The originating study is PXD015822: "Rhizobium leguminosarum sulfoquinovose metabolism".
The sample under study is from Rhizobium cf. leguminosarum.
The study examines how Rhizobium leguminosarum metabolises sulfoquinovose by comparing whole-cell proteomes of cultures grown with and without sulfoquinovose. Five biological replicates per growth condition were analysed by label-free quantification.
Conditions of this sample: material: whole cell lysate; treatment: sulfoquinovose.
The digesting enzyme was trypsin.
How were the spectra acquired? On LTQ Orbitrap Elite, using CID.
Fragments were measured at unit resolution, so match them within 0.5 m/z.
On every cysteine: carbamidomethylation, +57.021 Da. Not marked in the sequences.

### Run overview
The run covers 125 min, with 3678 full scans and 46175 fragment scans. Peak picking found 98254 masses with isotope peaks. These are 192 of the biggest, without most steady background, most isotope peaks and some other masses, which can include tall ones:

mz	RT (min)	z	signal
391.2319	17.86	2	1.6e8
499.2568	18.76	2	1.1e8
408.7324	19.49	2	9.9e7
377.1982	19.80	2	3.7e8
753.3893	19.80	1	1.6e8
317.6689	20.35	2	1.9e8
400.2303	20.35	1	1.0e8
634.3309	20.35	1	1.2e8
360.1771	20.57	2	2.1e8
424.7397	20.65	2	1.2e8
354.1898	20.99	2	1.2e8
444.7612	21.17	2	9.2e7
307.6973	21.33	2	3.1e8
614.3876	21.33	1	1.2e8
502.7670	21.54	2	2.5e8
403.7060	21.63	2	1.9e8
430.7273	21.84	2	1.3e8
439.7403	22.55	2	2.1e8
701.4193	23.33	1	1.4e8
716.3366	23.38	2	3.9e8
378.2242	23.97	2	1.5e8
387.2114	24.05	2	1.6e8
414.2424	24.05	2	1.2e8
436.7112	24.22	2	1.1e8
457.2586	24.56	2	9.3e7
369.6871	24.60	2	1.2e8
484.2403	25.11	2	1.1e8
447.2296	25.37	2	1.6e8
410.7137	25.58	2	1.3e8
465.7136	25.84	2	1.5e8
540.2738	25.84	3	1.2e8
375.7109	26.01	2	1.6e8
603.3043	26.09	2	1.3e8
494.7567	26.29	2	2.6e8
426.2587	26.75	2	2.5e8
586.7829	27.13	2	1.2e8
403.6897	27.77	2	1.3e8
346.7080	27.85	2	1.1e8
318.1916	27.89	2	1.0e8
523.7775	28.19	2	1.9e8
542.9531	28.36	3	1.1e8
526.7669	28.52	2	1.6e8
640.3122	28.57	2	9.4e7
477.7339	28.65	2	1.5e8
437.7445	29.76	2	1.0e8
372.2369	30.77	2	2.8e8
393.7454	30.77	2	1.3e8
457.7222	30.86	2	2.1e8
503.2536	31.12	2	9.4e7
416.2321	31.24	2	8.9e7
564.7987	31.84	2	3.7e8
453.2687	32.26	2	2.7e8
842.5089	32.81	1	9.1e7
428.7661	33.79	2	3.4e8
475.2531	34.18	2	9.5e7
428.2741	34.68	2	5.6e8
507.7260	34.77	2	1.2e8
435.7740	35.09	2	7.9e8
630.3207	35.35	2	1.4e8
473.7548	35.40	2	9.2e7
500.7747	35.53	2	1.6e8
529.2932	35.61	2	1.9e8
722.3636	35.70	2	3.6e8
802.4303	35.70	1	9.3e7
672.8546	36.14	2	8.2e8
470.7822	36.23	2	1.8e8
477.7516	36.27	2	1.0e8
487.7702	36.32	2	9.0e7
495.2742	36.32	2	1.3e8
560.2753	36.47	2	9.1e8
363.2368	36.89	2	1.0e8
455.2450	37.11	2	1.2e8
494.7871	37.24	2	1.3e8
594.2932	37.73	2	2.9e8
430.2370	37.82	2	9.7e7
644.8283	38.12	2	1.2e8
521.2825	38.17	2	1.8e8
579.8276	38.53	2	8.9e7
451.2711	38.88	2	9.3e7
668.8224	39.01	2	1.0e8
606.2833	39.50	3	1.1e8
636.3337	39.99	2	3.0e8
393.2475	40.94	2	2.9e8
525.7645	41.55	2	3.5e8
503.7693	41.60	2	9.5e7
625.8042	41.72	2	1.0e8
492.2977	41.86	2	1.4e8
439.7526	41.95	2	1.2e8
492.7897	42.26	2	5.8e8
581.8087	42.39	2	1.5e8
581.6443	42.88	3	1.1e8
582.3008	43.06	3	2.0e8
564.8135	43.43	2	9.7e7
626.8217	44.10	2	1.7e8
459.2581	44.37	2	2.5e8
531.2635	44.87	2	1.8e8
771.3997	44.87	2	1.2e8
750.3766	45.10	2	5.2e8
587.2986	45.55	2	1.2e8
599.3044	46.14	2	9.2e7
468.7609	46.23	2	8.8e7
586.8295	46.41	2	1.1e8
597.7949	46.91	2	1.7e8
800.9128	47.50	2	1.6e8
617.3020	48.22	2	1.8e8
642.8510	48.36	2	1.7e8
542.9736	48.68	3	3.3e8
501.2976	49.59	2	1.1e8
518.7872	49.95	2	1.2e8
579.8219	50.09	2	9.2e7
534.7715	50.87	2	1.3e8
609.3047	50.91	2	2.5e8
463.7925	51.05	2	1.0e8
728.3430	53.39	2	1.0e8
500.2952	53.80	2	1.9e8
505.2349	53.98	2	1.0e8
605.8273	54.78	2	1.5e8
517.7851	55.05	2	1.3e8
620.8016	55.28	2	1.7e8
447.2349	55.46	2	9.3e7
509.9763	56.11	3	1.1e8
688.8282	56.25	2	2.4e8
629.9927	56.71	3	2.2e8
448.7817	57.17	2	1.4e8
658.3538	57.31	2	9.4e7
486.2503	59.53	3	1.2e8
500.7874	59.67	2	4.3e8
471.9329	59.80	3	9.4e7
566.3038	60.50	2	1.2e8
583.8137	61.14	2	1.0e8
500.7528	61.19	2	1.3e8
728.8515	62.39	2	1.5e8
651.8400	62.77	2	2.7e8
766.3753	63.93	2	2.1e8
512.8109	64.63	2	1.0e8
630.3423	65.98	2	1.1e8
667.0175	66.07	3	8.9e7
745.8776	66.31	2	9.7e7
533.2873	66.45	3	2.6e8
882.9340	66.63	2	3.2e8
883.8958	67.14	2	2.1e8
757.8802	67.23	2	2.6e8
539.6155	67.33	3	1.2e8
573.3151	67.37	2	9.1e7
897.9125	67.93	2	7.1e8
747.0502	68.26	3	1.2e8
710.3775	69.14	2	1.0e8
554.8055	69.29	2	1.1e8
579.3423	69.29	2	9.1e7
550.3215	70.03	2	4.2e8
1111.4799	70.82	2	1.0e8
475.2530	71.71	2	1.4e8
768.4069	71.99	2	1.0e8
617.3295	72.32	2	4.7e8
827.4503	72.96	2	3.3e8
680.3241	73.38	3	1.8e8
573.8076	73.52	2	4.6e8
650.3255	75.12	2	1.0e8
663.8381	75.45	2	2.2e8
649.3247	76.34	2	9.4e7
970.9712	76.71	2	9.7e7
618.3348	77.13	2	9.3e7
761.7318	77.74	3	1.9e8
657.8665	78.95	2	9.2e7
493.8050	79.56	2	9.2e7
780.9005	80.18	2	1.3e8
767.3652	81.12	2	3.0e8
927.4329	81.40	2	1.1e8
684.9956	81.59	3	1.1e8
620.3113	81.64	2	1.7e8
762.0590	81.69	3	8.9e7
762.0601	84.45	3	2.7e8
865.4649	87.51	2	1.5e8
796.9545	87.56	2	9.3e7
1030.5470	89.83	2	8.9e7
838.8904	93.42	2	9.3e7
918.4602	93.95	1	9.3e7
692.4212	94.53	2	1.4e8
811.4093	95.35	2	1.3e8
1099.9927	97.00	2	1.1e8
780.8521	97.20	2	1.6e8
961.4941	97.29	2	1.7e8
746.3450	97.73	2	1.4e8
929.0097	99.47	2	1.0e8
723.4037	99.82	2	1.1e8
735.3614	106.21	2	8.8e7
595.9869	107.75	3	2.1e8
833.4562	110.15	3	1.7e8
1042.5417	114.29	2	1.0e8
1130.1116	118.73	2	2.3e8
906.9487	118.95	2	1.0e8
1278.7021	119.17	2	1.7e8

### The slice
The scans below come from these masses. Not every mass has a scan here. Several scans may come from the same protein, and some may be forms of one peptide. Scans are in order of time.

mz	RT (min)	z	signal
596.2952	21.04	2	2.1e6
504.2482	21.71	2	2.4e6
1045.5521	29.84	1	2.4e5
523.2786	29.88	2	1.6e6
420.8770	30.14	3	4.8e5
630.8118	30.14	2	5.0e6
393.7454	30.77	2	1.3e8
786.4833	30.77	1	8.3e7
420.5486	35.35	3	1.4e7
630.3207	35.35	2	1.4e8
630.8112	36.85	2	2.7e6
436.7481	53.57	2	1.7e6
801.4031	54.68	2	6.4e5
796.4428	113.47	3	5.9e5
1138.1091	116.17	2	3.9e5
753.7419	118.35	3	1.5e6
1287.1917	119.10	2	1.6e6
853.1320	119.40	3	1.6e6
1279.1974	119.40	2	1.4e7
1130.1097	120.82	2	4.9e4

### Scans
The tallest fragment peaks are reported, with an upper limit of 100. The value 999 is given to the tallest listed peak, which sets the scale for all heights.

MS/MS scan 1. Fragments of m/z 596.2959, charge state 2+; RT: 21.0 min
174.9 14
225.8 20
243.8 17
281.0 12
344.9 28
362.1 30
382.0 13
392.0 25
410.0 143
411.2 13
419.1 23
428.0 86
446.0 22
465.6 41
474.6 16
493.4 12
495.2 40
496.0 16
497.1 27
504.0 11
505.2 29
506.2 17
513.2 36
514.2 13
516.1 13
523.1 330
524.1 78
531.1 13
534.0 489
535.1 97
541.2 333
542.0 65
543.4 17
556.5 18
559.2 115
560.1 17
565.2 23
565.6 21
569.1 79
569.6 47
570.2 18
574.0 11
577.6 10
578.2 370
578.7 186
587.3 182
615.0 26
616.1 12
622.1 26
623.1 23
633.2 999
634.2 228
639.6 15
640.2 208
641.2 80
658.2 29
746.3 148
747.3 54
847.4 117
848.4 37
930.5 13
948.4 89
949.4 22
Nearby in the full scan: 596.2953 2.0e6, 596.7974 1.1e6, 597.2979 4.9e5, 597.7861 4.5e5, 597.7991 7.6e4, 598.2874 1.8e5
Fragment ions: 362.1 [y4]; 419.1 [y5]; 534.0 [y6]; 633.2 [y7]; 746.3 [y8]; 847.4 [y9]; 948.4 [y10]; 446.0 [b4]; 559.2 [b5]; 658.2 [b6]; 225.8 [b2-H2O]; 428.0 [b4-H2O]; 541.2 [b5-H2O]; 640.2 [b6-H2O]; 587.3 [precursor-H2O^2]; 535.1 [y6 isotope]; 560.1 [b5 isotope]; 634.2 [y7 isotope]; 747.3 [y8 isotope]; 848.4 [y9 isotope]; 949.4 [y10 isotope]
Sequence: ENTTIVDGSGAK (almost certain)

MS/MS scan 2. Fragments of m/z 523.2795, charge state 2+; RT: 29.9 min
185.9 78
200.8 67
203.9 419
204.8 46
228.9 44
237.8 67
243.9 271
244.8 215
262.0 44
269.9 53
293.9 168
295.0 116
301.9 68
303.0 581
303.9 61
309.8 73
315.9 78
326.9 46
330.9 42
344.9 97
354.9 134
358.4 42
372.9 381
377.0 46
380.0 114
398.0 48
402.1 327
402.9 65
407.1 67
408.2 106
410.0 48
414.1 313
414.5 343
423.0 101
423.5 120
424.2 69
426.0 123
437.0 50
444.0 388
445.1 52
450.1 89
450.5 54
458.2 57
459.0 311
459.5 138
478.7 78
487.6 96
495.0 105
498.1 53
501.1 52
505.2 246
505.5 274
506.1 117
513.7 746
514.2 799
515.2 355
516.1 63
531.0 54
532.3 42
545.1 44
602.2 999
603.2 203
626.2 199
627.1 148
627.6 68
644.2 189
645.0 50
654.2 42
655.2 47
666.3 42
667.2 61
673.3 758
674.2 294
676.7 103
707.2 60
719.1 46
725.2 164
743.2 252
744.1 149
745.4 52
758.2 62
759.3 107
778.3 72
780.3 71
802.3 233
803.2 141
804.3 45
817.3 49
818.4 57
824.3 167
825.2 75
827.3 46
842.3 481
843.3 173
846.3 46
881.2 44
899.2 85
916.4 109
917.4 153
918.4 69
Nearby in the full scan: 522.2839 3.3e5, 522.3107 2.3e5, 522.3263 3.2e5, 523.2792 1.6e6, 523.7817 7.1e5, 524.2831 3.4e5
Fragment ions: 203.9 [y2]; 303.0 [y3]; 402.1 [y4]; 515.2 [y5]; 602.2 [y6]; 673.3 [y7]; 802.3 [y8]; 917.4 [y9]; 459.0 [y9^2]; 487.6 [y10^2]; 243.9 [b3]; 372.9 [b4]; 444.0 [b5]; 531.0 [b6]; 644.2 [b7]; 743.2 [b8]; 842.3 [b9]; 899.2 [b10]; 655.2 [y7-H2O]; 354.9 [b4-H2O]; 426.0 [b5-H2O]; 626.2 [b7-H2O]; 725.2 [b8-H2O]; 824.3 [b9-H2O]; 881.2 [b10-H2O]; 344.9 [a4]; 514.2 [precursor-H2O^2]; 402.9 [y4 isotope]; 445.1 [b5 isotope]; 516.1 [y5 isotope]; 603.2 [y6 isotope]; 645.0 [b7 isotope]; 674.2 [y7 isotope]; 744.1 [b8 isotope]; 803.2 [y8 isotope]; 825.2 [b9-H2O isotope]; 843.3 [b9 isotope]; 918.4 [y9 isotope]
Sequence: AGDEASIVVGK (almost certain)

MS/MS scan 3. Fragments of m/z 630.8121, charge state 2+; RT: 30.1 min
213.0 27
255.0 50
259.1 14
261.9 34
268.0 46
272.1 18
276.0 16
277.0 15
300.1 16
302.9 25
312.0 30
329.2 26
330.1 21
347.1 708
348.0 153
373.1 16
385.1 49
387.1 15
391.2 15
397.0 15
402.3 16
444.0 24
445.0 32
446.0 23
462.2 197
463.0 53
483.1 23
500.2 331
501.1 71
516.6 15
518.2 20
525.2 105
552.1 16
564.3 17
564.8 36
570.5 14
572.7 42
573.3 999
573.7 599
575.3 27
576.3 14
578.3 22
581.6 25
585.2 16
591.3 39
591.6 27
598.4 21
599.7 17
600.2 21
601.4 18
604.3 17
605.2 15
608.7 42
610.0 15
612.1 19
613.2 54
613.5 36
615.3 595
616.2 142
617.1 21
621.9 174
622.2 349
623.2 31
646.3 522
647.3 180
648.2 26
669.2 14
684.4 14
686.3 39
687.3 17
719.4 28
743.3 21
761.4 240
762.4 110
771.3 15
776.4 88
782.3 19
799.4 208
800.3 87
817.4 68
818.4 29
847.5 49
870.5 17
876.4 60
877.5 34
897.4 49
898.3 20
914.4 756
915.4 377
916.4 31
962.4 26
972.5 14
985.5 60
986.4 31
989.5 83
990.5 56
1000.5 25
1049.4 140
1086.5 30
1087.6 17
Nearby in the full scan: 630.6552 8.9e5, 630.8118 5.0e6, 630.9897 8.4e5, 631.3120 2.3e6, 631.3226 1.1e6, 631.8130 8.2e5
Fragment ions: 347.1 [y3]; 462.2 [y4]; 575.3 [y5]; 646.3 [y6]; 761.4 [y7]; 876.4 [y8]; 989.5 [y9]; 573.3 [y10^2]; 385.1 [b3]; 500.2 [b4]; 615.3 [b5]; 686.3 [b6]; 799.4 [b7]; 914.4 [b8]; 985.5 [b9]; 1086.5 [b10]; 329.2 [y3-H2O]; 743.3 [y7-H2O]; 255.0 [b2-NH3]; 483.1 [b4-NH3]; 897.4 [b8-NH3]; 622.2 [precursor-H2O^2]; 463.0 [y4 isotope]; 501.1 [b4 isotope]; 616.2 [b5 isotope]; 647.3 [y6 isotope]; 687.3 [b6 isotope]; 762.4 [y7 isotope]; 800.3 [b7 isotope]; 877.5 [y8 isotope]; 898.3 [b8-NH3 isotope]; 915.4 [b8 isotope]; 986.4 [b9 isotope]; 990.5 [y9 isotope]; 1087.6 [b10 isotope]
Sequence: DRIDDALN[Deamidated]ATR (almost certain)

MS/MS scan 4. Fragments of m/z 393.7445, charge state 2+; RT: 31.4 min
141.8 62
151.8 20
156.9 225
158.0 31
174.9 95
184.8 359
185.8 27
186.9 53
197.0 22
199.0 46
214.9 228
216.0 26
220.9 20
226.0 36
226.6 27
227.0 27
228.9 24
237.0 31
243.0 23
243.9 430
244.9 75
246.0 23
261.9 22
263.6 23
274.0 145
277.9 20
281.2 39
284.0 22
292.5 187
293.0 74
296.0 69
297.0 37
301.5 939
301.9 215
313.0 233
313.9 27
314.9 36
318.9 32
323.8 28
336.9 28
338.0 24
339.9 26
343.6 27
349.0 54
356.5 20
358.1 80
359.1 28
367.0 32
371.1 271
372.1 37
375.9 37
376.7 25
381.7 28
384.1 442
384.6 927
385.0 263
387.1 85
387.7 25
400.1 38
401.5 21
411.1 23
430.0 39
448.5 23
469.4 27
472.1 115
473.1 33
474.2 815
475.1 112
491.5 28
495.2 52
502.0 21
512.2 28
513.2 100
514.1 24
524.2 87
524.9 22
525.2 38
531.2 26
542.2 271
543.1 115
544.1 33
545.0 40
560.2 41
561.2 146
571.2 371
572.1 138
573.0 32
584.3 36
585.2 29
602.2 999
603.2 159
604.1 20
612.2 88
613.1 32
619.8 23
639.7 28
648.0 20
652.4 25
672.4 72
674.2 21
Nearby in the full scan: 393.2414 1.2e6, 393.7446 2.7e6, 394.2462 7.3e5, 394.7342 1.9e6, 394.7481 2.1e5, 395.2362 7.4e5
Fragment ions: 174.9 [y1]; 274.0 [y2]; 387.1 [y3]; 474.2 [y4]; 602.2 [y5]; 301.5 [y5^2]; 358.1 [y6^2]; 184.8 [b2]; 313.0 [b3]; 400.1 [b4]; 513.2 [b5]; 612.2 [b6]; 296.0 [b3-NH3]; 384.6 [precursor-H2O^2]; 475.1 [y4 isotope]; 514.1 [b5 isotope]; 603.2 [y5 isotope]; 613.1 [b6 isotope]
Sequence: ALQSLVR (almost certain)

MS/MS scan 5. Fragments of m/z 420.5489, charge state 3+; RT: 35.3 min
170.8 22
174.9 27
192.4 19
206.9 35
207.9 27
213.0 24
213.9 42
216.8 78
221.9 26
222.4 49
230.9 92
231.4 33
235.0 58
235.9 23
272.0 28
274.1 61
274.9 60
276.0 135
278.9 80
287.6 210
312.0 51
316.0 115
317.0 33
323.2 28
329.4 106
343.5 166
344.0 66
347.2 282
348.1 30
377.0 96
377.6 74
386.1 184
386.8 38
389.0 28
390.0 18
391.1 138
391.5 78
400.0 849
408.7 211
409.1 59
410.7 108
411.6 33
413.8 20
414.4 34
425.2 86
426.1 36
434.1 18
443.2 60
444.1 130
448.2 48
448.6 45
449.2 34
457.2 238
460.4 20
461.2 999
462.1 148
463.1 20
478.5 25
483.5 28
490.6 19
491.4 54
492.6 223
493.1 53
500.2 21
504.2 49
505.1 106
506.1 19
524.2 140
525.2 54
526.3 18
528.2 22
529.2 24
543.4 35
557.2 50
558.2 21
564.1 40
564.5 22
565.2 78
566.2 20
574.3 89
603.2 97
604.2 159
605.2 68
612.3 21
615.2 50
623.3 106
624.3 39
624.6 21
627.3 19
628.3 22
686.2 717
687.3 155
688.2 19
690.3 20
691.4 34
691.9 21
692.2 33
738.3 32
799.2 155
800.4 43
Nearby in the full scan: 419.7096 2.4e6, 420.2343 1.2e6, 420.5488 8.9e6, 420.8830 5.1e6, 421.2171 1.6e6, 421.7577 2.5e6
Against scan 3, this peptide measures about 0.98 Da lighter. The peaks in common include that scan's b4, b5, b6, b7 and y3.
Fragment ions: 276.0 [y2]; 347.2 [y3]; 461.2 [y4]; 574.3 [y5]; 287.6 [y5^2]; 272.0 [b2]; 500.2 [b4]; 615.2 [b5]; 686.2 [b6]; 343.5 [b6^2]; 799.2 [b7]; 400.0 [b7^2]; 457.2 [b8^2]; 492.6 [b9^2]; 443.2 [y4-H2O]; 444.1 [y4-NH3]; 391.1 [b7-H2O^2]; 462.1 [y4 isotope]; 687.3 [b6 isotope]; 800.4 [b7 isotope]
Sequence: DRIDDALNATR (almost certain)

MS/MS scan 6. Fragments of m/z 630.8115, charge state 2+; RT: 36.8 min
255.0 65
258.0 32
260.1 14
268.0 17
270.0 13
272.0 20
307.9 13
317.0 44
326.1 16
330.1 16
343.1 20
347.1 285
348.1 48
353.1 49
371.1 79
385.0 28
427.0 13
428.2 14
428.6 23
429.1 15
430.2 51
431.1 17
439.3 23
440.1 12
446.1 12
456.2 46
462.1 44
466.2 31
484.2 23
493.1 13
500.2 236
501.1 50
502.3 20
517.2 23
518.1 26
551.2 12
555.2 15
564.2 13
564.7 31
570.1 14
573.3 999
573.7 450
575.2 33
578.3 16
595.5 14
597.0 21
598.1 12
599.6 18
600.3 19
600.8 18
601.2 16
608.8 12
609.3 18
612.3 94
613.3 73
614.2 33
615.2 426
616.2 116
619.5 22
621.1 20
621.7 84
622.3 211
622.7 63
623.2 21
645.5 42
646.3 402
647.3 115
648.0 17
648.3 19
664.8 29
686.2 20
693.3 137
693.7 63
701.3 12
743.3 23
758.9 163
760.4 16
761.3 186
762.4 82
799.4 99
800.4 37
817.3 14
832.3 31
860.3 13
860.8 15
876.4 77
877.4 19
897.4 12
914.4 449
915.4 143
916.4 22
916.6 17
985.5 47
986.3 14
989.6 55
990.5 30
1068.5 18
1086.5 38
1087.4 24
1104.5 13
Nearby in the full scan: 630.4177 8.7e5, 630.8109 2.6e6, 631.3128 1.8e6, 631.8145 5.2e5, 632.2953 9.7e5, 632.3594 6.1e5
The same precursor as scan 3, but 7 min later. Recurring here: scan 3's y3, y4, y5, y6, y7, y8, y9 and y10^2.
Fragment ions: 347.1 [y3]; 462.1 [y4]; 575.2 [y5]; 646.3 [y6]; 761.3 [y7]; 876.4 [y8]; 989.6 [y9]; 573.3 [y10^2]; 500.2 [b4]; 615.2 [b5]; 686.2 [b6]; 799.4 [b7]; 914.4 [b8]; 985.5 [b9]; 1086.5 [b10]; 743.3 [y7-H2O]; 621.7 [precursor-H2O^2]; 501.1 [b4 isotope]; 616.2 [b5 isotope]; 647.3 [y6 isotope]; 762.4 [y7 isotope]; 800.4 [b7 isotope]; 877.4 [y8 isotope]; 915.4 [b8 isotope]; 986.3 [b9 isotope]; 990.5 [y9 isotope]; 1087.4 [b10 isotope]
Sequence: DRIDDALN[Deamidated]ATR (almost certain)

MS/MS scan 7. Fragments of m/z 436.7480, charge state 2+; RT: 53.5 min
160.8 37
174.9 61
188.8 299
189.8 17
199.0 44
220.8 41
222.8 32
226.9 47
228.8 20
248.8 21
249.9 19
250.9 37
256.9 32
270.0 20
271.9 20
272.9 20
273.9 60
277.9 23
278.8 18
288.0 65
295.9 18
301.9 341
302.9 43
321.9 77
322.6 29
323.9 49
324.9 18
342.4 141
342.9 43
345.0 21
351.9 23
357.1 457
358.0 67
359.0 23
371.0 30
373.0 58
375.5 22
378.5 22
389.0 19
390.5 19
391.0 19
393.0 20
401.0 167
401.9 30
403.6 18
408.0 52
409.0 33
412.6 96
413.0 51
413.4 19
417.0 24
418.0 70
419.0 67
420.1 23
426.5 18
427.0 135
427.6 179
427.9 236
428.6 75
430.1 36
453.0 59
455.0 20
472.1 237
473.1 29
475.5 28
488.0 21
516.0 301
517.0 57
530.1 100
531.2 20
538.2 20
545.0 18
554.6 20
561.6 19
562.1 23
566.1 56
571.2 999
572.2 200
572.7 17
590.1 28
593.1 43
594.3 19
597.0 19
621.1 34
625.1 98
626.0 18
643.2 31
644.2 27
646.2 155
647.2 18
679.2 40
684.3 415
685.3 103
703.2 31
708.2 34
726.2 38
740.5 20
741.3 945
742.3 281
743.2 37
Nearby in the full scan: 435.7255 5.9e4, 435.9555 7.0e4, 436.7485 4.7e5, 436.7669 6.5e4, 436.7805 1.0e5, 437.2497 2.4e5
Fragment ions: 357.1 [y3]; 472.1 [y4]; 571.2 [y5]; 684.3 [y6]; 342.4 [y6^2]; 741.3 [y7]; 188.8 [b2]; 301.9 [b3]; 401.0 [b4]; 516.0 [b5]; 726.2 [b7]; 708.2 [b7-H2O]; 427.6 [precursor-H2O^2]; 358.0 [y3 isotope]; 401.9 [b4 isotope]; 473.1 [y4 isotope]; 517.0 [b5 isotope]; 572.2 [y5 isotope]; 685.3 [y6 isotope]; 742.3 [y7 isotope]
Sequence: MGIVDPLK (almost certain)

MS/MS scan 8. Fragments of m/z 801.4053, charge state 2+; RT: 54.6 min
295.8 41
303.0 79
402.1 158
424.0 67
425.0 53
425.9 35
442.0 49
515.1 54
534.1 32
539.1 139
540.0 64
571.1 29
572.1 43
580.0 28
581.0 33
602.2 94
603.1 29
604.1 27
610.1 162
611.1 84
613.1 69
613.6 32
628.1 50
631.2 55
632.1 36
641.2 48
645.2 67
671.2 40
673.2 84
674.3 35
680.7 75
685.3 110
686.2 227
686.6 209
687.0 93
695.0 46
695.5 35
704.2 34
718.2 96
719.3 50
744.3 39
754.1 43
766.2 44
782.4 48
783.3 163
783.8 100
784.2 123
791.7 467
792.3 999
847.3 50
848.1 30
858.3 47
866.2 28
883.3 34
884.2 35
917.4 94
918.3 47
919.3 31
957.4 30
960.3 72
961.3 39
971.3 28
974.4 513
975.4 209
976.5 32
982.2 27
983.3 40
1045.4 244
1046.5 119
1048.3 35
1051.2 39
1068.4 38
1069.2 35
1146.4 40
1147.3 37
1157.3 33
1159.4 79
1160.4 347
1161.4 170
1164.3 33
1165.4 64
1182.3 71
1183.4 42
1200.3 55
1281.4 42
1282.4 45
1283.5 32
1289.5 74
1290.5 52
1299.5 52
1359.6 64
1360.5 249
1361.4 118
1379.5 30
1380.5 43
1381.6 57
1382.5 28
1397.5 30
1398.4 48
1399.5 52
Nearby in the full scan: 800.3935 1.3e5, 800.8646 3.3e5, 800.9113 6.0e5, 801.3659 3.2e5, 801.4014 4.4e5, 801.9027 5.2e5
Against scan 2, this peptide measures about 556.25 Da heavier. The peaks in common include scan 2's y3, y4, y6, y7 and y9. Moved by the same mass: that scan's b7 to 1200.3 (b12 here), b8 to 1299.5 (b13 here).
Fragment ions: 303.0 [y3]; 402.1 [y4]; 602.2 [y6]; 673.2 [y7]; 917.4 [y9]; 974.4 [y10]; 1045.4 [y11]; 1160.4 [y12]; 1289.5 [y13]; 1360.5 [y14]; 442.0 [b4]; 628.1 [b6]; 685.3 [b7]; 1200.3 [b12]; 1299.5 [b13]; 957.4 [y10-NH3]; 539.1 [b5-H2O]; 610.1 [b6-H2O]; 783.3 [b8-NH3]; 983.3 [b10-NH3]; 1182.3 [b12-H2O]; 1281.4 [b13-H2O]; 1282.4 [b13-NH3]; 1380.5 [b14-H2O]; 1381.6 [b14-NH3]; 792.3 [precursor-H2O^2]; 603.1 [y6 isotope]; 674.3 [y7 isotope]; 918.3 [y9 isotope]; 975.4 [y10 isotope]; 1046.5 [y11 isotope]; 1161.4 [y12 isotope]; 1283.5 [b13-NH3 isotope]; 1290.5 [y13 isotope]; 1361.4 [y14 isotope]; 1382.5 [b14-NH3 isotope]
Sequence: QIAEN[Deamidated]AGDEASIVVGK (almost certain)

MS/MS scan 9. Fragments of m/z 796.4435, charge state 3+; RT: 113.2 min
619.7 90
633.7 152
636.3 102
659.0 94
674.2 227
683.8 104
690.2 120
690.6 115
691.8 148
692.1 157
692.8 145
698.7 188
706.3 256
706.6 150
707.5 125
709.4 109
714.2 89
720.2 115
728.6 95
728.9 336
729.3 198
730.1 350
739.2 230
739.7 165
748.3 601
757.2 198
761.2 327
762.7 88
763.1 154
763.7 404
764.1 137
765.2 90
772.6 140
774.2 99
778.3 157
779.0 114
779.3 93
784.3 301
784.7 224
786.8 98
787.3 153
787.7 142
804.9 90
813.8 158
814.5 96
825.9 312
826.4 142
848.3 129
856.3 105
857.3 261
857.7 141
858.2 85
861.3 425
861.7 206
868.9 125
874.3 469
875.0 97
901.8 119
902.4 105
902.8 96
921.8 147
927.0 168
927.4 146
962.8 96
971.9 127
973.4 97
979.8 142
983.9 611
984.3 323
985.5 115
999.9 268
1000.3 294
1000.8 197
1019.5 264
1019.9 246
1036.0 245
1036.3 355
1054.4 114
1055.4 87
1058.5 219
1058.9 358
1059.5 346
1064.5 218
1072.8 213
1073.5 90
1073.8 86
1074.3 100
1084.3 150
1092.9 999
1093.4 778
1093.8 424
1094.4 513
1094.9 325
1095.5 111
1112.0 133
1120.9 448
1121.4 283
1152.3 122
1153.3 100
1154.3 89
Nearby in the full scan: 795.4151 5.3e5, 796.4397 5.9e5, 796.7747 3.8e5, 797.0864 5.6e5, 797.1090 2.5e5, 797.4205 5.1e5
Fragment ions: 761.2 [y7]; 874.3 [y8]; 973.4 [y9]; 979.8 [b19^2]; 1036.3 [b20^2]
Sequence: KAMLEDIAILTGGTVISEDLGIK (highly likely)

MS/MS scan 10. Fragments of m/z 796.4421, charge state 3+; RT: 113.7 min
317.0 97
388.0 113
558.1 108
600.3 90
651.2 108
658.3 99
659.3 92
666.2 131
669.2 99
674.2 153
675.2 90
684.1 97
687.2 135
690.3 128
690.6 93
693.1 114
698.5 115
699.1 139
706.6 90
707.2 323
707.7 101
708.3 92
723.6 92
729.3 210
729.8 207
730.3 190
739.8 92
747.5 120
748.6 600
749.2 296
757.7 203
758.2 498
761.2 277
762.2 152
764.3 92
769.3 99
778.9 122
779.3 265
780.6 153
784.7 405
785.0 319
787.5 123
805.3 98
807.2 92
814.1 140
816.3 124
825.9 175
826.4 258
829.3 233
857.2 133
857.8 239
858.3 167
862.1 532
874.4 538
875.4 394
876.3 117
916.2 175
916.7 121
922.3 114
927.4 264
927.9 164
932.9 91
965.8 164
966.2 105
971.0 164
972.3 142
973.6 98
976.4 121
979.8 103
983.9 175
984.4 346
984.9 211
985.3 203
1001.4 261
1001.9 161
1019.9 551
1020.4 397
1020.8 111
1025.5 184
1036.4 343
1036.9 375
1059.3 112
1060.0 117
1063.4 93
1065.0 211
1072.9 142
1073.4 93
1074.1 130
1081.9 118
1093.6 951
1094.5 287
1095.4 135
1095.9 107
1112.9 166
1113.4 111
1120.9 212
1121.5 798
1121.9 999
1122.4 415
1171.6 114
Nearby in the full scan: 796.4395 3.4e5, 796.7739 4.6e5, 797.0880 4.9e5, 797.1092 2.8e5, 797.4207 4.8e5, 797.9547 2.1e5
Same precursor as scan 9. Shared peaks include that scan's b19^2, b20^2, y7, y8 and y9.
Fragment ions: 674.2 [y6]; 761.2 [y7]; 874.4 [y8]; 973.6 [y9]; 758.2 [y15^2]; 757.7 [b15^2]; 814.1 [b16^2]; 922.3 [b18^2]; 979.8 [b19^2]; 1036.4 [b20^2]; 1121.5 [b22^2]; 748.6 [b15-H2O^2]; 762.2 [y7 isotope]
Sequence: KAMLEDIAILTGGTVISEDLGIK (almost certain)

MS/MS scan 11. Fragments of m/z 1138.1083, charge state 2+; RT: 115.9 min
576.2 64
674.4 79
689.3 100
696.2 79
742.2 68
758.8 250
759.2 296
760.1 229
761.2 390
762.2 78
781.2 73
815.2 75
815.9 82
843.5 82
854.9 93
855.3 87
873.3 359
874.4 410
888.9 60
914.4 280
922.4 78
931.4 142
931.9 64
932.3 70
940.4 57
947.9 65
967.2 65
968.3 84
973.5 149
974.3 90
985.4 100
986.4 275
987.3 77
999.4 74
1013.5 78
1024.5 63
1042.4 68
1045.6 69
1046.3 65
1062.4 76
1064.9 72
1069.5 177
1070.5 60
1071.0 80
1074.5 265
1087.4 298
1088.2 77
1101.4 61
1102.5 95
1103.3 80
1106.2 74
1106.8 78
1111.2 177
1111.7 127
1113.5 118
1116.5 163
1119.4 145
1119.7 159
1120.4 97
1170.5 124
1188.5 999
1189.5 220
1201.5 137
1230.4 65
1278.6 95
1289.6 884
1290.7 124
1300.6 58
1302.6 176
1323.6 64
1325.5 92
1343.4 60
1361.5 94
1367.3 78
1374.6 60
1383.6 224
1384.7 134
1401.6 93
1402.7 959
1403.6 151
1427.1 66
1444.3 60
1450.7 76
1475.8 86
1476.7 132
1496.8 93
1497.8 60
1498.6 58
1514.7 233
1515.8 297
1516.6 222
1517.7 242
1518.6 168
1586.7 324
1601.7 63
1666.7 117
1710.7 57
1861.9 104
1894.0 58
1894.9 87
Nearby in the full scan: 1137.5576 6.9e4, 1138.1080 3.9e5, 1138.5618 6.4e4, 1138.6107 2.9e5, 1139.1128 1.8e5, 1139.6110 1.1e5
Relative to scan 10, the neutral mass is about 112.10 Da lighter. Recurring here: scan 10's y7, y8 and y9.
Fragment ions: 761.2 [y7]; 874.4 [y8]; 973.5 [y9]; 1074.5 [y10]; 1188.5 [y12]; 1289.6 [y13]; 1402.7 [y14]; 1515.8 [y15]; 1586.7 [y16]; 1102.5 [y21^2]; 576.2 [b5]; 689.3 [b6]; 873.3 [b8]; 986.4 [b9]; 1087.4 [b10]; 1201.5 [b12]; 1302.6 [b13]; 1401.6 [b14]; 1514.7 [b15]; 1601.7 [b16]; 1113.5 [y11-H2O]; 742.2 [b7-H2O]; 855.3 [b8-H2O]; 1069.5 [b10-H2O]; 1383.6 [b14-H2O]; 1496.8 [b15-H2O]; 1116.5 [a11]; 762.2 [y7 isotope]; 974.3 [y9 isotope]; 987.3 [b9 isotope]; 1189.5 [y12 isotope]; 1290.7 [y13 isotope]; 1403.6 [y14 isotope]
Sequence: AM[Oxidation]LEDIAILTGGTVISEDLGIK (almost certain)

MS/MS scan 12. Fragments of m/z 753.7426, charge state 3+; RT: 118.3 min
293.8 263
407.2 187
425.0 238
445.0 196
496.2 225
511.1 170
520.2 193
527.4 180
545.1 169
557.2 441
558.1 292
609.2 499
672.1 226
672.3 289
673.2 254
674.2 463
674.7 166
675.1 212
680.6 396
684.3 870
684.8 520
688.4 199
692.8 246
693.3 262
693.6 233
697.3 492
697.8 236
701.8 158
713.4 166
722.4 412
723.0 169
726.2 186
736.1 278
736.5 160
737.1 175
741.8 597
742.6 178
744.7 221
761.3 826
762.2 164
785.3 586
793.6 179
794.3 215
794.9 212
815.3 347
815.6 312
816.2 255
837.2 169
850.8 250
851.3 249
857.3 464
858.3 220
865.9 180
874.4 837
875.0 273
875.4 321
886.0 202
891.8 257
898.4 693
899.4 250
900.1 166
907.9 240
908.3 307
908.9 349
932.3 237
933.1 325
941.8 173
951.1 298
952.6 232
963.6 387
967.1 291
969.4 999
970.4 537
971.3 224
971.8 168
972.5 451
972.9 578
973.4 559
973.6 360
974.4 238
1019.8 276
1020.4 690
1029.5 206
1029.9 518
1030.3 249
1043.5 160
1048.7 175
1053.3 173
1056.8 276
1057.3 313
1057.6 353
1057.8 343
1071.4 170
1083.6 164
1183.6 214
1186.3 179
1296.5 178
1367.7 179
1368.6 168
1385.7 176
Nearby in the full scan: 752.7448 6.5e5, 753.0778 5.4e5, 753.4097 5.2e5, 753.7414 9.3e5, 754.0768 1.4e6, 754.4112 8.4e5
Against scan 11, this peptide measures about 16.00 Da lighter. Recurring here: that scan's y7, y8 and y9. Shifted by that mass: scan 11's b8 to 857.3, b10 to 1071.4.
Fragment ions: 545.1 [y5]; 674.2 [y6]; 761.3 [y7]; 874.4 [y8]; 973.4 [y9]; 701.8 [y14^2]; 794.3 [y16^2]; 908.3 [y18^2]; 972.9 [y19^2]; 445.0 [b4]; 857.3 [b8]; 1071.4 [b10]; 1057.3 [b21^2]; 726.2 [b7-H2O]; 684.3 [b14-H2O^2]; 1043.5 [a10]; 1385.7 [b14 or y14-NH3]; 762.2 [y7 isotope]; 858.3 [b8 isotope]
Sequence: AMLEDIAILTGGTVISEDLGIK (almost certain)

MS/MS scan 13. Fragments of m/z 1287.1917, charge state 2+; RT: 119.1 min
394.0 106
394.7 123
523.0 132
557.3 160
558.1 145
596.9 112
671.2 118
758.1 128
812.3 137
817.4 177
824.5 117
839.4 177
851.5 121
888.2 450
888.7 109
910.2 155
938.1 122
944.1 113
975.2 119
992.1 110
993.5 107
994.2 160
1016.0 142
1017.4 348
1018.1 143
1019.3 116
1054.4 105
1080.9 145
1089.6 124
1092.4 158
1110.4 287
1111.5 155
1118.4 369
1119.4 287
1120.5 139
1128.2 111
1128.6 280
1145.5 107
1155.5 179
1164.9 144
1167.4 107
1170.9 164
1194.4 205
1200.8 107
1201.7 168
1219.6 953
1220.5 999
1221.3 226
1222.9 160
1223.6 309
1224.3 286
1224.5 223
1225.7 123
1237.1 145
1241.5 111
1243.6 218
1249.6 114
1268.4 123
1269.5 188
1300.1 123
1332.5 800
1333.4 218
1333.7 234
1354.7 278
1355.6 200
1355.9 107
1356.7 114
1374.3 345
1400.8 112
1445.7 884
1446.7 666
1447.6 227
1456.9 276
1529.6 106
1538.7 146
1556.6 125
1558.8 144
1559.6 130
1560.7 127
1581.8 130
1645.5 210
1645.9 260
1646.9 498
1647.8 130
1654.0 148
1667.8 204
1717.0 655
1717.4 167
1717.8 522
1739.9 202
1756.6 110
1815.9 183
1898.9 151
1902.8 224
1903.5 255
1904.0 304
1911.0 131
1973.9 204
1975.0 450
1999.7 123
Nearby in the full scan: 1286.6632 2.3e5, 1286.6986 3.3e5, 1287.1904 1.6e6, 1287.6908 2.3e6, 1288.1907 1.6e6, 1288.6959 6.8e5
Fragment ions: 557.3 [y5]; 817.4 [y7]; 888.2 [y8]; 1017.4 [y9]; 1118.4 [y10]; 1219.6 [y11]; 1332.5 [y12]; 1445.7 [y13]; 1558.8 [y14]; 1645.9 [y15]; 1717.0 [y16]; 1815.9 [y17]; 1902.8 [y18]; 1973.9 [y19]; 671.2 [b7]; 758.1 [b8]; 1128.6 [b12]; 1241.5 [b13]; 1354.7 [b14]; 1904.0 [b19]; 839.4 [b9-H2O]; 1110.4 [b12-H2O]; 1223.6 [b13-H2O]; 1667.8 [b17-H2O]; 1739.9 [b18-NH3]; 1119.4 [y10 isotope]; 1333.4 [y12 isotope]; 1355.6 [b14 isotope]; 1446.7 [y13 isotope]; 1559.6 [y14 isotope]
Sequence: TALQN[Deamidated]AASVASLLITTEAM[Oxidation]IAELPK (more likely than not); alternatively TALQ[Deamidated]NAASVASLLITTEAM[Oxidation]IAELPK (less likely)

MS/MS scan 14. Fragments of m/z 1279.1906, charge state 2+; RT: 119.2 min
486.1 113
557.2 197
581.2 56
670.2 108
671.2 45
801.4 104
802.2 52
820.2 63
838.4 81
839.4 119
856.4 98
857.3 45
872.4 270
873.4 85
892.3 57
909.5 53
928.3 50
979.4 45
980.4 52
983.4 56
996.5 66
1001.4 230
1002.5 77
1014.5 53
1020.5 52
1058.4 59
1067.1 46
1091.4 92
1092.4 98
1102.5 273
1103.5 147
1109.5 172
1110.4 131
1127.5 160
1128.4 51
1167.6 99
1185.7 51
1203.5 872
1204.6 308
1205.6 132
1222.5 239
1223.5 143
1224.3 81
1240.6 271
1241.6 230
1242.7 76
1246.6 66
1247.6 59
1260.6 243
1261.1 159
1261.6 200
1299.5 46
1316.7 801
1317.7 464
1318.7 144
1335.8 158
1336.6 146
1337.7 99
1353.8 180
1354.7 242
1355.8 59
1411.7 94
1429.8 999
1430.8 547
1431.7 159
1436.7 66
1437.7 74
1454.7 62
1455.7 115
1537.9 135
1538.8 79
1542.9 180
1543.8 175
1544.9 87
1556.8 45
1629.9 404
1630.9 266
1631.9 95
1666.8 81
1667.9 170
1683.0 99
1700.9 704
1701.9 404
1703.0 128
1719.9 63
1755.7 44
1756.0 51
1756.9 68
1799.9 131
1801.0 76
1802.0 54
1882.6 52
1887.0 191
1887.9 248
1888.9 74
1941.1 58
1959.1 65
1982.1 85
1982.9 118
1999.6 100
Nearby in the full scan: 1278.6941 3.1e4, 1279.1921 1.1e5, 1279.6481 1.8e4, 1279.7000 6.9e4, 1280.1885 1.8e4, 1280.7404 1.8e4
Fragment ions: 557.2 [y5]; 801.4 [y7]; 872.4 [y8]; 1001.4 [y9]; 1102.5 [y10]; 1203.5 [y11]; 1316.7 [y12]; 1429.8 [y13]; 1542.9 [y14]; 1629.9 [y15]; 1700.9 [y16]; 1799.9 [y17]; 856.4 [b9]; 1014.5 [b11]; 1240.6 [b13]; 1353.8 [b14]; 1454.7 [b15]; 1756.0 [b18]; 983.4 [y9-H2O]; 1185.7 [y11-H2O]; 1411.7 [y13-H2O]; 1683.0 [y16-H2O]; 1941.1 [y19-NH3]; 581.2 [b6-H2O]; 838.4 [b9-H2O]; 839.4 [b9-NH3]; 909.5 [b10-H2O]; 996.5 [b11-H2O]; 1109.5 [b12-H2O]; 1335.8 [b14-H2O]; 1436.7 [b15-H2O]; 1437.7 [b15-NH3]; 1537.9 [b16-H2O]; 1666.8 [b17-H2O]; 1667.9 [b17-NH3]; 1982.9 [b20-NH3]; 670.2 [b7 or y6]; 1887.0 [y18 or b19]; 802.2 [y7 isotope]; 857.3 [b9 isotope]; 873.4 [y8 isotope]; 1002.5 [y9 isotope]; 1103.5 [y10 isotope]; 1110.4 [b12-H2O isotope]; 1204.6 [y11 isotope]; 1241.6 [b13 isotope]; 1317.7 [y12 isotope]; 1336.6 [b14-H2O isotope]; 1430.8 [y13 isotope]; 1543.8 [y14 isotope]; 1630.9 [y15 isotope]; 1701.9 [y16 isotope]; 1756.9 [b18 isotope]; 1801.0 [y17 isotope]
Sequence: TALQNAASVASLLITTEAMIAELPK isolated at M+1 (highly likely)

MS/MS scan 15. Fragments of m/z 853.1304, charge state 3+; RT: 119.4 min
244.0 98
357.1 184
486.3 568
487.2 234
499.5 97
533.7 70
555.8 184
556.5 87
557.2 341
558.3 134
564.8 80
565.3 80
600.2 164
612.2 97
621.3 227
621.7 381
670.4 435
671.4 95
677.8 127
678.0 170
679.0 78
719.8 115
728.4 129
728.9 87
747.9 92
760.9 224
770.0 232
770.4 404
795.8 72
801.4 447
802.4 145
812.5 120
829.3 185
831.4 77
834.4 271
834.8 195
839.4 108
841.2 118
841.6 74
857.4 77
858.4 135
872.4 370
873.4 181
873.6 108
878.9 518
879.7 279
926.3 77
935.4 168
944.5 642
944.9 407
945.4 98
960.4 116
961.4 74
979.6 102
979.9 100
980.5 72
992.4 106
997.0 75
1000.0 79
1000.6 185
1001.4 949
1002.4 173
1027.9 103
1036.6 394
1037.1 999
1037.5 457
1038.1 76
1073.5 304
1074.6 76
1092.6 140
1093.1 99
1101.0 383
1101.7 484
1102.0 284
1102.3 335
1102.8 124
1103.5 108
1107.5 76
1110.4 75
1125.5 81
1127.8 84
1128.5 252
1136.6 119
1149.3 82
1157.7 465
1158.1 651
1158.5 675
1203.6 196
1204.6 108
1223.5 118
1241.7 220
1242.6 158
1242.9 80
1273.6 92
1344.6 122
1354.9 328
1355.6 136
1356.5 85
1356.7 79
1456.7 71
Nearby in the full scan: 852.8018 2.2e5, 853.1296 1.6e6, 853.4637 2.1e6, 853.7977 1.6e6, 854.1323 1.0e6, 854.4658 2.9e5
Fragment ions: 357.1 [y3]; 486.3 [y4]; 557.2 [y5]; 670.4 [y6]; 801.4 [y7]; 872.4 [y8]; 1001.4 [y9]; 1102.3 [y10]; 1203.6 [y11]; 979.6 [y19^2]; 1136.6 [y22^2]; 600.2 [b6]; 857.4 [b9]; 1128.5 [b12]; 564.8 [b12^2]; 1241.7 [b13]; 621.7 [b13^2]; 678.0 [b14^2]; 728.4 [b15^2]; 878.9 [b18^2]; 944.9 [b19^2]; 1036.6 [b21^2]; 1101.0 [b22^2]; 1157.7 [b23^2]; 839.4 [b9-H2O]; 555.8 [b12-H2O^2]; 770.0 [b16-H2O^2]; 834.4 [b17-H2O^2]; 487.2 [y4 isotope]; 558.3 [y5 isotope]; 671.4 [y6 isotope]; 802.4 [y7 isotope]; 873.4 [y8 isotope]; 1002.4 [y9 isotope]; 1204.6 [y11 isotope]; 1242.6 [b13 isotope]
Sequence: TALQN[Deamidated]AASVASLLITTEAMIAELPK (more likely than not); alternatively TALQ[Deamidated]NAASVASLLITTEAMIAELPK (less likely)

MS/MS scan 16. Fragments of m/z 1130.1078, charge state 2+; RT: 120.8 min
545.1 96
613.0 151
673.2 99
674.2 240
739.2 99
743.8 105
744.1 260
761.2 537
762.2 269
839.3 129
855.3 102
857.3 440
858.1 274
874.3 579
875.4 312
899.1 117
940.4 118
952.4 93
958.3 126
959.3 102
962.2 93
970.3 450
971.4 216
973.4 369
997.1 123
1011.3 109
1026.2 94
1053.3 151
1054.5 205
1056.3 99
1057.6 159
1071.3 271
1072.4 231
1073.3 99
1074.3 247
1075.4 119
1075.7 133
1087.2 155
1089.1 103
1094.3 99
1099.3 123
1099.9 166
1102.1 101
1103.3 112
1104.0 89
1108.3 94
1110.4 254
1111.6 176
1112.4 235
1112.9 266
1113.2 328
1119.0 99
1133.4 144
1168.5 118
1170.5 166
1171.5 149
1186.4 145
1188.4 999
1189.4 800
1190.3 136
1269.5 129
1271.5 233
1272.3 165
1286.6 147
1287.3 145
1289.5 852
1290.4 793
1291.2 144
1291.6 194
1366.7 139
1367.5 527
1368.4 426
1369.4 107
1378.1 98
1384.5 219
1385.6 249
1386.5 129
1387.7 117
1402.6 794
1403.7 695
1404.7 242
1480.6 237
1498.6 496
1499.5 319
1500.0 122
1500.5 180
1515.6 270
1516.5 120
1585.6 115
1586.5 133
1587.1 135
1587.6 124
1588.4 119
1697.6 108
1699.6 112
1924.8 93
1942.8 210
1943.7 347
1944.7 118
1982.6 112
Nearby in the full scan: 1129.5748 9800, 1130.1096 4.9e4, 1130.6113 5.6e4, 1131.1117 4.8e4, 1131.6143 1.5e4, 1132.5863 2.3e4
Same neutral mass as scan 12, in a different charge state, but 3 min later. The peaks in common include scan 12's b8, b10, y5, y6, y7, y8 and y9.
Fragment ions: 545.1 [y5]; 674.2 [y6]; 761.2 [y7]; 874.3 [y8]; 973.4 [y9]; 1074.3 [y10]; 1188.4 [y12]; 1289.5 [y13]; 1402.6 [y14]; 1515.6 [y15]; 1699.6 [y17]; 1943.7 [y19]; 673.2 [b6]; 744.1 [b7]; 857.3 [b8]; 970.3 [b9]; 1071.3 [b10]; 1385.6 [b14]; 1498.6 [b15]; 1585.6 [b16]; 1942.8 [b19]; 1170.5 [y12-H2O]; 1271.5 [y13-H2O]; 839.3 [b8-H2O]; 952.4 [b9-H2O]; 1053.3 [b10-H2O]; 1110.4 [b11-H2O]; 1367.5 [b14-H2O]; 1480.6 [b15-H2O]; 1924.8 [b19-H2O]; 762.2 [y7 isotope]; 858.1 [b8 isotope]; 875.4 [y8 isotope]; 971.4 [b9 isotope]; 1072.4 [b10 isotope]; 1075.4 [y10 isotope]; 1171.5 [y12-H2O isotope]; 1189.4 [y12 isotope]; 1272.3 [y13-H2O isotope]; 1290.4 [y13 isotope]; 1368.4 [b14-H2O isotope]; 1386.5 [b14 isotope]; 1403.7 [y14 isotope]; 1499.5 [b15 isotope]; 1516.5 [y15 isotope]; 1944.7 [y19 isotope]
Sequence: AMLEDIAILTGGTVISEDLGIK (almost certain)

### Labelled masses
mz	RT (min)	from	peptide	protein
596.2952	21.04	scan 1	ENTTIVDGSGAK	groEL (or a close relative)
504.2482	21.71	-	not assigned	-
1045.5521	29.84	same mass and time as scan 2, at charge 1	AGDEASIVVGK	groEL
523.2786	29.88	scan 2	AGDEASIVVGK	groEL
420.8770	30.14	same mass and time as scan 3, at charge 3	DRIDDALN[Deamidated]ATR	groEL (or a close relative)
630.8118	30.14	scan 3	DRIDDALN[Deamidated]ATR	groEL (or a close relative)
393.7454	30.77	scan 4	ALQSLVR	groEL
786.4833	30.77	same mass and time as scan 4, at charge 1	ALQSLVR	groEL
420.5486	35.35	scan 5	DRIDDALNATR	groEL (or a close relative)
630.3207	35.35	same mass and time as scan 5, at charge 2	DRIDDALNATR	groEL (or a close relative)
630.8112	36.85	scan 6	DRIDDALN[Deamidated]ATR	groEL (or a close relative)
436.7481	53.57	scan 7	MGIVDPLK	groEL
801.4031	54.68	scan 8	QIAEN[Deamidated]AGDEASIVVGK	groEL
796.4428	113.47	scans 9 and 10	KAMLEDIAILTGGTVISEDLGIK	groEL
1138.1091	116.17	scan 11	AM[Oxidation]LEDIAILTGGTVISEDLGIK	groEL
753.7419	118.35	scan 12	AMLEDIAILTGGTVISEDLGIK	groEL
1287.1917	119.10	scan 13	TALQN[Deamidated]AASVASLLITTEAM[Oxidation]IAELPK (site uncertain)	groEL
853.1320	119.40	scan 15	TALQN[Deamidated]AASVASLLITTEAMIAELPK (site uncertain)	groEL
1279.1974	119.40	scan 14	TALQNAASVASLLITTEAMIAELPK isolated at M+1	groEL
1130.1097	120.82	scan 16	AMLEDIAILTGGTVISEDLGIK	groEL

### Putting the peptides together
- Scans 1, 2, 3, 4, 5, 6, 7, 8, 9, 10, 11, 12, 13, 14, 15 and 16: 9 peptides of Chaperonin GroEL (groEL, B5ZRD6, Rhizobium leguminosarum). These scans cover residues 286-308, 328-339, 394-404, 445-467, 491-498 and 502-526 of its 547 residues. 2 of the peptides could also come from a close relative.